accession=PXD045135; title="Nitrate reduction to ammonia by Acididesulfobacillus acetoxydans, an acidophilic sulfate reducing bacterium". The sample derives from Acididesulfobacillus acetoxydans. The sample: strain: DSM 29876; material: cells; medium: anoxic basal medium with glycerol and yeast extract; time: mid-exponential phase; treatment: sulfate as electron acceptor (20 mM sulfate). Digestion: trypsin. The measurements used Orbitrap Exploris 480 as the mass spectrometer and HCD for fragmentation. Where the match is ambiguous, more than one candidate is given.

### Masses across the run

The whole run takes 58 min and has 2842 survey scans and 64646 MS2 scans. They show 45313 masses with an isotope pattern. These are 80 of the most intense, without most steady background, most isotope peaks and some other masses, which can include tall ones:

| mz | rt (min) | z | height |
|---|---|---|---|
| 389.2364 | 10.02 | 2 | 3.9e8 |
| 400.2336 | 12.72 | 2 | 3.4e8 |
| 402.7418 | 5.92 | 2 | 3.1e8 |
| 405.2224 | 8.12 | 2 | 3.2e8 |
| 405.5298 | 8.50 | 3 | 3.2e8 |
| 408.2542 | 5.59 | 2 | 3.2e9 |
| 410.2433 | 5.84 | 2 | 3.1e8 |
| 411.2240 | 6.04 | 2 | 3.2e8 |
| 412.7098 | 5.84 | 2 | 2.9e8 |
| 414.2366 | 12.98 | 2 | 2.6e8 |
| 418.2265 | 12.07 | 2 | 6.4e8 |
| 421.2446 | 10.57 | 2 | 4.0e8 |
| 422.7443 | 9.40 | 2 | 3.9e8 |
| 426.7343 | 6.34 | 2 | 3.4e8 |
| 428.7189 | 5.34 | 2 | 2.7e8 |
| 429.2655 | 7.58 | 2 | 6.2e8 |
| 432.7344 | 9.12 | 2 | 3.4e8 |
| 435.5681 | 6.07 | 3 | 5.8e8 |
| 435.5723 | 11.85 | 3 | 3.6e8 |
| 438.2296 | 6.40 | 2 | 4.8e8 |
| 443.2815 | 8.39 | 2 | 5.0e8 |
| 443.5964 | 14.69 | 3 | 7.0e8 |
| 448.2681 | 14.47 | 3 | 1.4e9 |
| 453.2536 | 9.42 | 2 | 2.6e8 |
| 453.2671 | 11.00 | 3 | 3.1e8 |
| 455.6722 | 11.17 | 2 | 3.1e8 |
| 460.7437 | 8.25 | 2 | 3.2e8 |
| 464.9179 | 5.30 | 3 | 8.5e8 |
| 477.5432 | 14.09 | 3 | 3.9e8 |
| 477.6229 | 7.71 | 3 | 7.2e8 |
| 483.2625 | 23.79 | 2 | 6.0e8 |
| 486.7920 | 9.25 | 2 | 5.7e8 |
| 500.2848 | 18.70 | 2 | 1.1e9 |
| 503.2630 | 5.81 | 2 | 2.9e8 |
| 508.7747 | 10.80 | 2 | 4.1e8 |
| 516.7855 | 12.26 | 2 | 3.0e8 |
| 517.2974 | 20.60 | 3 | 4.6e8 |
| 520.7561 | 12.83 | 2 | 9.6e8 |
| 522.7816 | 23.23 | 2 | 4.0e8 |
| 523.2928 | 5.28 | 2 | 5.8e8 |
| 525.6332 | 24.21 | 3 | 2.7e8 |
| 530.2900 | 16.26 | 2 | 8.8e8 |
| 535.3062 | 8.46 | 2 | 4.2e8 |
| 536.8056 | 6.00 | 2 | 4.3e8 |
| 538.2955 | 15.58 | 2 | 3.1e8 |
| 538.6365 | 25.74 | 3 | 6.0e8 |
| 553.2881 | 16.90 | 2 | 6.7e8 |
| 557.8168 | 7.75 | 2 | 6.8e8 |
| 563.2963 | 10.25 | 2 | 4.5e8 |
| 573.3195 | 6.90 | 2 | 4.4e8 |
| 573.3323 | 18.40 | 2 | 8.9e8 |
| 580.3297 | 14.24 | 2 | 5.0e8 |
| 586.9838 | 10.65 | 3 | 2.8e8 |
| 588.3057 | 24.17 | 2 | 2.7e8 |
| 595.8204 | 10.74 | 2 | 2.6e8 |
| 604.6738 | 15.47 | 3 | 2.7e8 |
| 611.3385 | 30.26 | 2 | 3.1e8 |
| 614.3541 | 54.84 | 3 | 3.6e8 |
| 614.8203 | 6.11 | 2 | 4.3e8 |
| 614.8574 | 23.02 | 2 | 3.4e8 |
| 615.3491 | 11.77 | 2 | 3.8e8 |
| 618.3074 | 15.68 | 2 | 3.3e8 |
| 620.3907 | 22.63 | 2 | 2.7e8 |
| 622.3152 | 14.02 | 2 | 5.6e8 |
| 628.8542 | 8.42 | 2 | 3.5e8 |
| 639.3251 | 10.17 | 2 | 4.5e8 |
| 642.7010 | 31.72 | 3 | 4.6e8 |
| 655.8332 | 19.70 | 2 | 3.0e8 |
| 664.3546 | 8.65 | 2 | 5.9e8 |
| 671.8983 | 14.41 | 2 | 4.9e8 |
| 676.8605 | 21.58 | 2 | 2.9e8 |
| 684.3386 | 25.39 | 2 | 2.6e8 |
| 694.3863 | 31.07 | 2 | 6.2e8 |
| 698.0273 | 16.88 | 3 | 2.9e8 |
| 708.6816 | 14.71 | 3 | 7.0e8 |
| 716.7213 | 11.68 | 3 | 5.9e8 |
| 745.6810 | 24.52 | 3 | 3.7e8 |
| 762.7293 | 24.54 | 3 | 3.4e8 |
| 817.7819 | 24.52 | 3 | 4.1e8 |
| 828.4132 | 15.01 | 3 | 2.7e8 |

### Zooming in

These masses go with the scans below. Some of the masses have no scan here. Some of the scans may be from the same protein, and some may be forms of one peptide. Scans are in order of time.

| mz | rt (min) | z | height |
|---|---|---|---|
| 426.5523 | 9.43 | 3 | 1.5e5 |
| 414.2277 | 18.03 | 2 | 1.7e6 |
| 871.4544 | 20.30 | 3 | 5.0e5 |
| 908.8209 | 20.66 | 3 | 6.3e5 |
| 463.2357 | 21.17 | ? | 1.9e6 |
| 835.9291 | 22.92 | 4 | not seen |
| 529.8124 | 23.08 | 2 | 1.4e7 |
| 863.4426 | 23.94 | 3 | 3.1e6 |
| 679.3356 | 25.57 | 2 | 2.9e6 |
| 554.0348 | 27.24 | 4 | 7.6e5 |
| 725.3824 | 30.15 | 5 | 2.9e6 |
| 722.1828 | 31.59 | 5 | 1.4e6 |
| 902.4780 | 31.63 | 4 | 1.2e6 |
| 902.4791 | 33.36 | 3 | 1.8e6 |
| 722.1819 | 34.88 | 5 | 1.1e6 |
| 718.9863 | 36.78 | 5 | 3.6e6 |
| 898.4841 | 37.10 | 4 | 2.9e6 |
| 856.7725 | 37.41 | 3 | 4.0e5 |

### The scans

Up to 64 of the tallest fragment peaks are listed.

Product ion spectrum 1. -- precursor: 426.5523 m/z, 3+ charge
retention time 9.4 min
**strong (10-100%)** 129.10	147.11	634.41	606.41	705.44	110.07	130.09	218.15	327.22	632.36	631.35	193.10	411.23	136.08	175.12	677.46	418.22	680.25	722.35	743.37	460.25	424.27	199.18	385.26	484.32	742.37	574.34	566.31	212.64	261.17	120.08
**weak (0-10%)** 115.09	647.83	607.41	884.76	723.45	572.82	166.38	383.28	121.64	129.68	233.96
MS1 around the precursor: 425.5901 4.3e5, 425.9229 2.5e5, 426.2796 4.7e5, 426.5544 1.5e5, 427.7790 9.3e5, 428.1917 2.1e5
Peak identities: none made
Top hit: none found

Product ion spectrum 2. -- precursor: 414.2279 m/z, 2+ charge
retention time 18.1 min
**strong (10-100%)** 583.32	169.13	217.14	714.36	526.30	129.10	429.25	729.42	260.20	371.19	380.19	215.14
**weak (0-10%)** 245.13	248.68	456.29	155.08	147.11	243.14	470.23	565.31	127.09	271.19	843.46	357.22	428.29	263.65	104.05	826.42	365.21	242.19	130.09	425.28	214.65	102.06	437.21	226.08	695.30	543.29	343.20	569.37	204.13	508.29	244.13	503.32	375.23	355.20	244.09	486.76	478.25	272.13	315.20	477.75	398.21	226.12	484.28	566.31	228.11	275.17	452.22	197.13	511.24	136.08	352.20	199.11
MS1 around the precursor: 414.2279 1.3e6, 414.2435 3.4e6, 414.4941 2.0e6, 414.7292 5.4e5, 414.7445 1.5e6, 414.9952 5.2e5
Peak identities: 147.11 y1; 204.13 y2; 275.17 y3; 429.25 y5; 526.30 y6; 263.65 y6++; 583.32 y7; 714.36 y8; 245.13 b2; 129.10 y1-H2O; 130.09 y1-NH3; 478.25 b5-H2O; 217.14 a2; 127.09 int. GP-CO; 155.08 int. GP; 226.12 int. PGA; 380.19 int. PPGAG; 104.05 imm M
Top hit: LMGPPGAGK [99%]
Protein: Adenylate kinase (adk, A0A8S0WEI5)

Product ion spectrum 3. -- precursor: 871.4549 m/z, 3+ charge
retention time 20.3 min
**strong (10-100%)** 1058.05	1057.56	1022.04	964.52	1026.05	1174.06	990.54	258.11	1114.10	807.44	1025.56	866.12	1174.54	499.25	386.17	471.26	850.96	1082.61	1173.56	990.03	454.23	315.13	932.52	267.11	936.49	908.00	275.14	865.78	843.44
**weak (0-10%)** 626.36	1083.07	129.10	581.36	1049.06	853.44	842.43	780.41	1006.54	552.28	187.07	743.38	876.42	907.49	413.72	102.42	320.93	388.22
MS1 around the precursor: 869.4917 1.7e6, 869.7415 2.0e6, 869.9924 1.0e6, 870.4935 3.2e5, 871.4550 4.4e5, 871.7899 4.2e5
Peak identities: 807.44 y15++; 850.96 y16++; 907.49 y17++; 964.52 y19++; 1022.04 y20++; 1057.56 y21++; 1114.10 y22++; 258.11 b3; 386.17 b4; 499.25 b5; 129.10 y1-H2O; 932.52 y19-CH4SO++; 1025.56 y21-CH4SO++; 1049.06 y21-NH3++; 552.28 b6-H2O; 471.26 a5; 865.78 parent-NH3+++; 315.13 int. GEQ; 866.12 parent-NH3+++ M+1
Top hit: AGEQLADGGLSPM[Oxidation]VGRDEKGPTAVLK [90%]
Protein: Formate C-acetyltransferase (DEACI_0759, A0A8S0W6S0)

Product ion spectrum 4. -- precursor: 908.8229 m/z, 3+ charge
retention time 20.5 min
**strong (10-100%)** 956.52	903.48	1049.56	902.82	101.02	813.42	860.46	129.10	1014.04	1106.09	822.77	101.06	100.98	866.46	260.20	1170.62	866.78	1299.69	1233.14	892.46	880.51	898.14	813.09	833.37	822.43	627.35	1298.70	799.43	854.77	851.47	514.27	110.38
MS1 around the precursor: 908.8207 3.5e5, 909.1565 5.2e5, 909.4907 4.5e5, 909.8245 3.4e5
Peak identities: 260.20 y2; 956.52 y19++; 1014.04 y20++; 1049.56 y21++; 1106.09 y22++; 1298.70 y26++; 514.27 b5; 627.35 b6; 813.42 b8; 1233.14 b25++; 129.10 y1-H2O; 902.82 parent-H2O+++
Top hit: KAGEQLADGGLSPMVGRDEKGPTAVLK [60%]
Protein: Formate C-acetyltransferase (DEACI_0759, A0A8S0W6S0), if the peptide is right

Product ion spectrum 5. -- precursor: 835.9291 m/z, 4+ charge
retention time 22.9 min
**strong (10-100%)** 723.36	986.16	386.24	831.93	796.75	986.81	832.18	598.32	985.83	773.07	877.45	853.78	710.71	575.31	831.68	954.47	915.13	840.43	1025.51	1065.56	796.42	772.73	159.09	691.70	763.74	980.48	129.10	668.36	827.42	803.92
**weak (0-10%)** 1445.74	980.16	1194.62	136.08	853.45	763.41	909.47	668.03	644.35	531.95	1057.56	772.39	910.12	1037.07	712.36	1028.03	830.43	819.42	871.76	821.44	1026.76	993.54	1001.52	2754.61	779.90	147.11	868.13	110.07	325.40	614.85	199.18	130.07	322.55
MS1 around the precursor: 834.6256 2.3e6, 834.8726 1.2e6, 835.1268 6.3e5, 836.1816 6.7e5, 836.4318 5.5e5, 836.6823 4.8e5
Peak identities: 147.11 y1; 386.24 y4; 598.32 y6; 712.36 y7; 840.43 y9; 954.47 y10; 1025.51 y11; 986.16 y30+++; 575.31 b10++; 644.35 b18+++; 1001.52 b19++; 668.03 b19+++; 691.70 b20+++; 1065.56 b21++; 710.71 b21+++; 772.73 b22+++; 796.42 b23+++; 853.45 b25+++; 915.13 b27+++; 985.83 b29+++; 129.10 y1-H2O; 831.68 parent-NH3++++; 159.09 imm W; 668.36 b19+++ M+1; 773.07 b22+++ M+1; 796.75 b23+++ M+1; 831.93 parent-NH3++++ M+1; 832.18 parent-NH3++++ M+2; 853.78 b25+++ M+1
Top hit: EVRPDRLAPDGRTEPVAAAAGWANGANPDPAAK [90%]
Protein: Leucine--tRNA ligase (leuS, A0A8S0VVF4)

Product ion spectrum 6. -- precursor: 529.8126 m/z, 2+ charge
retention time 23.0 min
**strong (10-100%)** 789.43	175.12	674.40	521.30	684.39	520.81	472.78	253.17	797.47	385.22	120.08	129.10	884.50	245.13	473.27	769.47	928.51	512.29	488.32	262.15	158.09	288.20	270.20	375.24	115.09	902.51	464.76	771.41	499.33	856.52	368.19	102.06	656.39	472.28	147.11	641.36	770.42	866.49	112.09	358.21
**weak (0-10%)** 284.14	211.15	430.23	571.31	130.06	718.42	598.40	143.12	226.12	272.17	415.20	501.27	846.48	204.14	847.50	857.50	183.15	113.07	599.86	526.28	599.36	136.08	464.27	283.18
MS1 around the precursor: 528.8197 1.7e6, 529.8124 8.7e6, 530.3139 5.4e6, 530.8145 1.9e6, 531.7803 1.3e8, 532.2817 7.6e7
Peak identities: 175.12 y1; 262.15 y2; 375.24 y3; 488.32 y4; 674.40 y5; 789.43 y6; 473.27 y7++; 270.20 b2; 385.22 b3; 571.31 b4; 684.39 b5; 797.47 b6; 884.50 b7; 158.09 y1-NH3; 245.13 y2-NH3; 358.21 y3-NH3; 656.39 y5-H2O; 771.41 y6-H2O; 928.51 y7-NH3; 464.27 y7-H2O++; 464.76 y7-NH3++; 253.17 b2-NH3; 368.19 b3-NH3; 866.49 b7-H2O; 769.47 a6; 520.81 parent-H2O++; 521.30 parent-NH3++; 415.20 int. DWL; 112.09 imm R-NH3
Top hit: LRDWLISR [99%]
Protein: Leucine--tRNA ligase (leuS, A0A8S0VVF4)

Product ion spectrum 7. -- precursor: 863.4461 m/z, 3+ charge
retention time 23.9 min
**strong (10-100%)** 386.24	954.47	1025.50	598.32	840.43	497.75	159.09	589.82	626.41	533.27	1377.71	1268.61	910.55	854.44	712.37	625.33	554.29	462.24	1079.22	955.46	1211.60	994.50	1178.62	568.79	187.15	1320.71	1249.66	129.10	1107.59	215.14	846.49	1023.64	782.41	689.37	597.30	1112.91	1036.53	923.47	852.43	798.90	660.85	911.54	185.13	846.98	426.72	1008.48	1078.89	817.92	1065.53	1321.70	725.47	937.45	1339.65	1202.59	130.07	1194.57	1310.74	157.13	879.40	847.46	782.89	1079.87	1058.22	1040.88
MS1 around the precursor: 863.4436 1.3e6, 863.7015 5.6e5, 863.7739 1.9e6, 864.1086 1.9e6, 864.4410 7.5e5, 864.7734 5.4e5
Relative to scan 5, the neutral mass is about 752.37 Da lighter. Recurring here: scan 5's y4, y6, y7, y10 and y11. Shifted by that mass, divided by the ion's charge: that scan's b19++ to 625.33 (b13++ here), b21++ to 689.37 (b15++ here).
Peak identities: 386.24 y4; 598.32 y6; 712.37 y7; 954.47 y10; 1025.50 y11; 1211.60 y12; 1268.61 y13; 1339.65 y14; 1202.59 y25++; 185.13 b2; 840.43 b8; 1107.59 b11; 554.29 b11++; 1178.62 b12; 589.82 b12++; 1249.66 b13; 625.33 b13++; 1320.71 b14; 660.85 b14++; 1377.71 b15; 689.37 b15++; 782.41 b16++; 817.92 b17++; 129.10 y1-H2O; 937.45 y10-NH3; 1008.48 y11-NH3; 1194.57 y12-NH3; 157.13 a2; 159.09 imm W
Top hit: LAPDGRTEPVAAAAGWANGANPDPAAK [90%]
Protein: Leucine--tRNA ligase (leuS, A0A8S0VVF4)
Likely interfering peptide: ITDGGGGGRPDM[Oxidation]AQAGGKDPGKVSEALGQVPQIIR [z=4] - 215.14 b2; 626.41 y5; 725.47 y6; 910.55 y8; 1023.64 y9

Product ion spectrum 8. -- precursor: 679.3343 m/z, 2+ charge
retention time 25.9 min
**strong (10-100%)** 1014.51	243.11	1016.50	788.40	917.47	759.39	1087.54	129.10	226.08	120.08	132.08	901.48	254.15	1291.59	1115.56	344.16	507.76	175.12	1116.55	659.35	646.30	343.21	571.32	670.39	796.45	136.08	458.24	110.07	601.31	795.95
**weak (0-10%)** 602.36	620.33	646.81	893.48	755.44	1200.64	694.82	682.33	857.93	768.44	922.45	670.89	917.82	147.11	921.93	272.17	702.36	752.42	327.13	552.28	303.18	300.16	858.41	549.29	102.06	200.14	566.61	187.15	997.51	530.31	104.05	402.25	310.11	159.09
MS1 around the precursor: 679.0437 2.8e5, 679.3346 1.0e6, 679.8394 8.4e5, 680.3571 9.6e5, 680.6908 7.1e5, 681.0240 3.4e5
Peak identities: 147.11 y1; 620.33 y4; 917.47 y7; 1014.51 y8; 507.76 y8++; 1115.56 y9; 243.11 b2; 344.16 b3; 129.10 y1-H2O; 549.29 y9-H2O++; 226.08 b2-NH3; 327.13 b3-NH3; 682.33 int. PPAEWT; 102.06 imm E; 159.09 imm W
Top hit: NQTPPAEWTWK [99%]
Protein: Leucine--tRNA ligase (leuS, A0A8S0VVF4)
Likely interfering peptide: TRIHDTEHWDPPATGAGIGMIDAPR [z=4] - 175.12 y1; 343.21 y3; 458.24 y4; 571.32 y5; 759.39 y7; 1291.59 b10

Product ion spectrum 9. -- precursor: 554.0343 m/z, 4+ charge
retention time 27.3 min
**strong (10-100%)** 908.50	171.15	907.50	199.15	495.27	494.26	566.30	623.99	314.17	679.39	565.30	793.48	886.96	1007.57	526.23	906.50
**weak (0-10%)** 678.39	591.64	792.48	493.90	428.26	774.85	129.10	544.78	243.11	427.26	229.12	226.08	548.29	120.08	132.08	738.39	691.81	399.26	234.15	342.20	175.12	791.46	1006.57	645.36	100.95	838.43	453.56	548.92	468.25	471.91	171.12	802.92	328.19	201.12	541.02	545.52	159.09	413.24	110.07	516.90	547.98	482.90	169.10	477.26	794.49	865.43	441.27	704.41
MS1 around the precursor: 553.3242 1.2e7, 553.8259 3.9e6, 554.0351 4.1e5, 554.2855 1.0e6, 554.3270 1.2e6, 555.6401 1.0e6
Peak identities: 175.12 y1; 645.36 y10++; 738.39 y11++; 802.92 y12++; 838.43 y13++; 886.96 y14++; 591.64 y14+++; 623.99 y15+++; 468.25 y15++++; 243.11 b2; 226.08 b2-NH3; 159.09 imm W
Top hit: NQTPPAEWTWKNIANMRR [90%]
Protein: Leucine--tRNA ligase (leuS, A0A8S0VVF4)
Likely interfering peptide: VVDLLAPYSK [z=2] - 199.15 b2; 234.15 y2; 314.17 b3; 427.26 b4; 494.26 y4; 565.30 y5; 678.39 y6; 791.46 y7; 906.50 y8

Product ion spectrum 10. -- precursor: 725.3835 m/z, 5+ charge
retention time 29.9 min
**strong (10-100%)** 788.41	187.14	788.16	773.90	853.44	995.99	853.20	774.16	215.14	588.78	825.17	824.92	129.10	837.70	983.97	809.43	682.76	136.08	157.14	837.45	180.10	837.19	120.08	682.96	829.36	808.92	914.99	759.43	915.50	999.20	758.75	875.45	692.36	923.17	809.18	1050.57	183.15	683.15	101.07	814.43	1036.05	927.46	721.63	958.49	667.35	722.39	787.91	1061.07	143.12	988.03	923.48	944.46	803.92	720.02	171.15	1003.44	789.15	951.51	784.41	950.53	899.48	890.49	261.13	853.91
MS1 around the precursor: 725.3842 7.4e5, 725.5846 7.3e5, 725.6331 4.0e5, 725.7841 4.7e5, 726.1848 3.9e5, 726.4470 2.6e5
Peak identities: 829.36 y7; 588.78 y10++; 809.43 y21+++; 215.14 b2; 187.14 a2; 101.07 imm Q; 120.08 imm F
Top hit: TILM[Oxidation]GPPGAGKGTQAAVLVDRFHIPHISTGDM[Oxidation]FR [60%]
Protein: Adenylate kinase (adk, A0A8S0WEI5), if the peptide is right

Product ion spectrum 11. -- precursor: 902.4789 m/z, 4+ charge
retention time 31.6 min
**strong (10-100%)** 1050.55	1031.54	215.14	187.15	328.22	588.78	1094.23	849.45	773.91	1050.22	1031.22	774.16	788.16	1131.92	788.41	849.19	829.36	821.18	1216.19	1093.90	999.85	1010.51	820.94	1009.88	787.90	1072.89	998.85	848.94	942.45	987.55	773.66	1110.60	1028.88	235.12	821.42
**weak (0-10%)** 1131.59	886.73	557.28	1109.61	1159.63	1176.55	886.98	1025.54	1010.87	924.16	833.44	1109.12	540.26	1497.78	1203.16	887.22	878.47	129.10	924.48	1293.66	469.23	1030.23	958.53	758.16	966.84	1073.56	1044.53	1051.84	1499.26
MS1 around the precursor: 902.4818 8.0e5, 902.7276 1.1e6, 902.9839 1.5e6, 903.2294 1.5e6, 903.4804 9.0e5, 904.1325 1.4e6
Peak identities: 469.23 y3; 235.12 y3++; 829.36 y7; 942.45 y8; 540.26 y9++; 1176.55 y10; 588.78 y10++; 1497.78 y28++; 998.85 y28+++; 1031.22 y29+++; 1050.22 y30+++; 1093.90 y31+++; 1131.59 y32+++; 848.94 y32++++; 215.14 b2; 328.22 b3; 1159.63 b23++; 1216.19 b24++; 187.15 a2; 849.19 y32++++ M+1; 849.45 y32++++ M+2; 1031.54 y29+++ M+1; 1050.55 y30+++ M+1; 1094.23 y31+++ M+1; 1131.92 y32+++ M+1
Top hit: TILMGPPGAGKGTQAAVLVDRFHIPHISTGDM[Oxidation]FR [90%]
Protein: Adenylate kinase (adk, A0A8S0WEI5)

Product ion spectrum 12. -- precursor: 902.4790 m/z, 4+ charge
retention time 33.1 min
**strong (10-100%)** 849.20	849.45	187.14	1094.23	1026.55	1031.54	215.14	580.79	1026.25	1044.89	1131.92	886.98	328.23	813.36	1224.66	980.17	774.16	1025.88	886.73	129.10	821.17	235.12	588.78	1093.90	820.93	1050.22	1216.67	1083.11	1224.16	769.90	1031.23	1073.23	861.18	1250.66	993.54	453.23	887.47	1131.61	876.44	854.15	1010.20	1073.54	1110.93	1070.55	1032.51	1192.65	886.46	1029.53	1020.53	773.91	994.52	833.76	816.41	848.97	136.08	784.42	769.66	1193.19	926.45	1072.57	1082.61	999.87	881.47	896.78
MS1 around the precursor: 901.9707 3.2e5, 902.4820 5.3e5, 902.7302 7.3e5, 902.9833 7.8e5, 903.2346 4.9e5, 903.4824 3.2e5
The same precursor as scan 11. A modification may sit on another residue here, which would move the fragments between the two sites. The peaks in common include that scan's b2, b3, y31+++ and y32+++.
Peak identities: 453.23 y3; 813.36 y7; 926.45 y8; 580.79 y10++; 1070.55 y18++; 993.54 y28+++; 1025.88 y29+++; 1044.89 y30+++; 1093.90 y31+++; 1131.61 y32+++; 215.14 b2; 328.23 b3; 1224.16 b24++; 187.14 a2; 1094.23 y31+++ M+1; 1224.66 b24++ M+1
Top hit: TILM[Oxidation]GPPGAGKGTQAAVLVDRFHIPHISTGDMFR [90%]
Protein: Adenylate kinase (adk, A0A8S0WEI5)

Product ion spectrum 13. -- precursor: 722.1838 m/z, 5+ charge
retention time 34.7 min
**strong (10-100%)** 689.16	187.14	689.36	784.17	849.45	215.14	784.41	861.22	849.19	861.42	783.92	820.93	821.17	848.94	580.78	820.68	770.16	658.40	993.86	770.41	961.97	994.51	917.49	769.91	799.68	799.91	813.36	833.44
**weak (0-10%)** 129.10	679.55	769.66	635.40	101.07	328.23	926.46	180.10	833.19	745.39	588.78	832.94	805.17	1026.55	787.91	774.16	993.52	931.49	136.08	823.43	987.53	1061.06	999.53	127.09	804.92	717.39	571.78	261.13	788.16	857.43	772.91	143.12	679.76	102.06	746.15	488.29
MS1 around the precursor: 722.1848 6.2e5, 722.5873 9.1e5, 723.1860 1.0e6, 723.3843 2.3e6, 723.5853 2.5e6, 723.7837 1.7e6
The same neutral mass as scan 12, in a different charge state, but 2 min later. Recurring here: scan 12's b2, b3, y7, y10++ and y28+++.
Peak identities: 813.36 y7; 580.78 y10++; 857.43 y14++; 993.52 y28+++; 215.14 b2; 328.23 b3; 783.92 b17++; 571.78 y10-H2O++; 187.14 a2; 101.07 imm Q; 784.41 b17++ M+1; 993.86 y28+++ M+1
Top hit: TILM[Oxidation]GPPGAGKGTQAAVLVDRFHIPHISTGDMFR [60%]
Protein: Adenylate kinase (adk, A0A8S0WEI5), if the peptide is right

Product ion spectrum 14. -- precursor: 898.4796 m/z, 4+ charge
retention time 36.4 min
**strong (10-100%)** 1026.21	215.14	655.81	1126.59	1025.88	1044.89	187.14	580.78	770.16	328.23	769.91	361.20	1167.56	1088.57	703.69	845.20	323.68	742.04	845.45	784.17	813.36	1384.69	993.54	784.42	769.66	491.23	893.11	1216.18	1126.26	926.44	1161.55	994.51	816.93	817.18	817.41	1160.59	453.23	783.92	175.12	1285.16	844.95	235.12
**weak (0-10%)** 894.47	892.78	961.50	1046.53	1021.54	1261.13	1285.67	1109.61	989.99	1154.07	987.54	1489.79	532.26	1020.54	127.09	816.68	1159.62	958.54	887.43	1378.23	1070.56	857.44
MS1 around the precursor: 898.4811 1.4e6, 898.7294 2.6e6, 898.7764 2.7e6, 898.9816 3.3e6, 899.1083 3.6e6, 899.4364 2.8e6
Against scan 11, the neutral mass is about 16.00 Da lighter. Shared peaks include that scan's b2, b3, b23++ and b24++. Moved by the same mass, divided by the ion's charge: that scan's y3 to 453.23, y7 to 813.36, y8 to 926.44, y9++ to 532.26, y10++ to 580.78.
Peak identities: 175.12 y1; 453.23 y3; 813.36 y7; 926.44 y8; 532.26 y9++; 580.78 y10++; 857.44 y14++; 1070.56 y18++; 1489.79 y28++; 993.54 y28+++; 1025.88 y29+++; 1044.89 y30+++; 1088.57 y31+++; 816.68 y31++++; 1126.26 y32+++; 215.14 b2; 328.23 b3; 1159.62 b23++; 1216.18 b24++; 187.14 a2; 816.93 y31++++ M+1; 817.18 y31++++ M+2; 1026.21 y29+++ M+1; 1126.59 y32+++ M+1
Top hit: TILMGPPGAGKGTQAAVLVDRFHIPHISTGDMFR [90%]
Protein: Adenylate kinase (adk, A0A8S0WEI5)

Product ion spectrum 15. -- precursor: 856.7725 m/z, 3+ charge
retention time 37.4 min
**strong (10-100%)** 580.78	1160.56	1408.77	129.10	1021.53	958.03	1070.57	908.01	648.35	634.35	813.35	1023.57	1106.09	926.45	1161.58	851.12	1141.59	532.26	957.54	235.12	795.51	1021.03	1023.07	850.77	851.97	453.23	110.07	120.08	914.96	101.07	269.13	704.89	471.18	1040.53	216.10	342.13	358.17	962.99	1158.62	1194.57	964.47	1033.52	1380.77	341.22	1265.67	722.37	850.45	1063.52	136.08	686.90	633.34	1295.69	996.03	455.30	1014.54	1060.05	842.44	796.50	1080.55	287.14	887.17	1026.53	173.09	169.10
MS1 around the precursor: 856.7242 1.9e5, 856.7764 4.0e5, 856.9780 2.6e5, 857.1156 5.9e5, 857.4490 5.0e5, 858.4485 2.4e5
Against scan 14, this peptide measures about 1022.59 Da lighter. The peaks in common include that scan's y3, y7, y8, y9++, y10++ and y18++. Shifted by that mass, divided by the ion's charge: scan 14's b24++ to 704.89 (b13++ here).
Peak identities: 453.23 y3; 813.35 y7; 926.45 y8; 1063.52 y9; 532.26 y9++; 1160.56 y10; 580.78 y10++; 914.96 y15++; 964.47 y16++; 1021.03 y17++; 1070.57 y18++; 1106.09 y19++; 1141.59 y20++; 287.14 b3; 358.17 b4; 1158.62 b11; 1295.69 b12; 648.35 b12++; 1408.77 b13; 704.89 b13++; 269.13 b3-H2O; 1380.77 a13; 850.77 parent-H2O+++; 235.12 int. PH; 101.07 imm Q; 110.07 imm H; 120.08 imm F; 1021.53 y17++ M+1
Top hit: GTQAAVLVDRFHIPHISTGDMFR [90%]
Protein: Adenylate kinase (adk, A0A8S0WEI5)

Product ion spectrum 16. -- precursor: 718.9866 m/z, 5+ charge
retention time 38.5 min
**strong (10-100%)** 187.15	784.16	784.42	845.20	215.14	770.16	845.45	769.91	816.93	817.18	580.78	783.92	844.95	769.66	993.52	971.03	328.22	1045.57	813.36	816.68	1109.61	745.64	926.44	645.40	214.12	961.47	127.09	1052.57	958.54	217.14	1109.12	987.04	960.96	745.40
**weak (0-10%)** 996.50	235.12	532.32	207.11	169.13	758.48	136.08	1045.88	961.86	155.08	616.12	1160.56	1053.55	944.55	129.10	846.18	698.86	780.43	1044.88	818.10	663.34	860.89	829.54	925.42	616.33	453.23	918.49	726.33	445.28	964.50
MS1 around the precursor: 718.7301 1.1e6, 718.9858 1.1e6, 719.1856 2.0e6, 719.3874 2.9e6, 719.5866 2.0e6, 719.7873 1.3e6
Same neutral mass as scan 14, at another charge, but 2 min later. The peaks in common include that scan's b2, b3, y3, y7, y8, y10++, y28+++ and y30+++.
Peak identities: 453.23 y3; 726.33 y6; 813.36 y7; 926.44 y8; 1160.56 y10; 580.78 y10++; 964.50 y16++; 918.49 y25+++; 993.52 y28+++; 1044.88 y30+++; 215.14 b2; 328.22 b3; 187.15 a2
Top hit: TILMGPPGAGKGTQAAVLVDRFHIPHISTGDMFR [90%]
Protein: Adenylate kinase (adk, A0A8S0WEI5)
Likely interfering peptide: VNPDRPMSVLTDAILSGQLK [z=3] - 214.12 b2; 445.28 y4; 645.40 y6; 758.48 y7; 944.55 y9; 996.50 b9

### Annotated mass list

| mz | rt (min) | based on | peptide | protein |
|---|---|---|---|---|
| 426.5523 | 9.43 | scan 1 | not assigned | - |
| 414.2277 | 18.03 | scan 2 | LMGPPGAGK | adk |
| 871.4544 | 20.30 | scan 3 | AGEQLADGGLSPM[Oxidation]VGRDEKGPTAVLK | Formate C-acetyltransferase (A0A8S0W6S0) |
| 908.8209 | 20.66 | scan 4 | KAGEQLADGGLSPMVGRDEKGPTAVLK (uncertain) | Formate C-acetyltransferase (A0A8S0W6S0), if the peptide is right |
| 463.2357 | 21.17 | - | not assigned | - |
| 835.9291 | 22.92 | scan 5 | EVRPDRLAPDGRTEPVAAAAGWANGANPDPAAK | leuS |
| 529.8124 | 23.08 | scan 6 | LRDWLISR | leuS |
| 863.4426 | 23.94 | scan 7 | LAPDGRTEPVAAAAGWANGANPDPAAK | leuS |
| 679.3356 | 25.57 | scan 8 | NQTPPAEWTWK | leuS |
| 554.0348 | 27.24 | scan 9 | NQTPPAEWTWKNIANMRR | leuS |
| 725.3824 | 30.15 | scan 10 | TILM[Oxidation]GPPGAGKGTQAAVLVDRFHIPHISTGDM[Oxidation]FR (uncertain) | adk, if the peptide is right |
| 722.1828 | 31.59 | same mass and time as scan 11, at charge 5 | TILMGPPGAGKGTQAAVLVDRFHIPHISTGDM[Oxidation]FR | adk |
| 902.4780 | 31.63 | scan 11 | TILMGPPGAGKGTQAAVLVDRFHIPHISTGDM[Oxidation]FR | adk |
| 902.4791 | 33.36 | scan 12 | TILM[Oxidation]GPPGAGKGTQAAVLVDRFHIPHISTGDMFR | adk |
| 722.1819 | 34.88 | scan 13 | TILM[Oxidation]GPPGAGKGTQAAVLVDRFHIPHISTGDMFR (uncertain) | adk, if the peptide is right |
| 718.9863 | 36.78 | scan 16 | TILMGPPGAGKGTQAAVLVDRFHIPHISTGDMFR | adk |
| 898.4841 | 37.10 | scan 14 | TILMGPPGAGKGTQAAVLVDRFHIPHISTGDMFR | adk |
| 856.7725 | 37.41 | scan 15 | GTQAAVLVDRFHIPHISTGDMFR | adk |

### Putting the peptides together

- Scans 2, 11, 12, 14, 15 and 16: 3 peptides of Adenylate kinase (adk, A0A8S0WEI5). These scans cover residues 3-36 of its 216 residues. Scans 10 and 13 may belong here too.
- Scans 5, 6, 7, 8 and 9: 5 peptides of Leucine--tRNA ligase (leuS, A0A8S0VVF4). These scans cover residues 93-110, 423-430 and 663-695 of its 856 residues.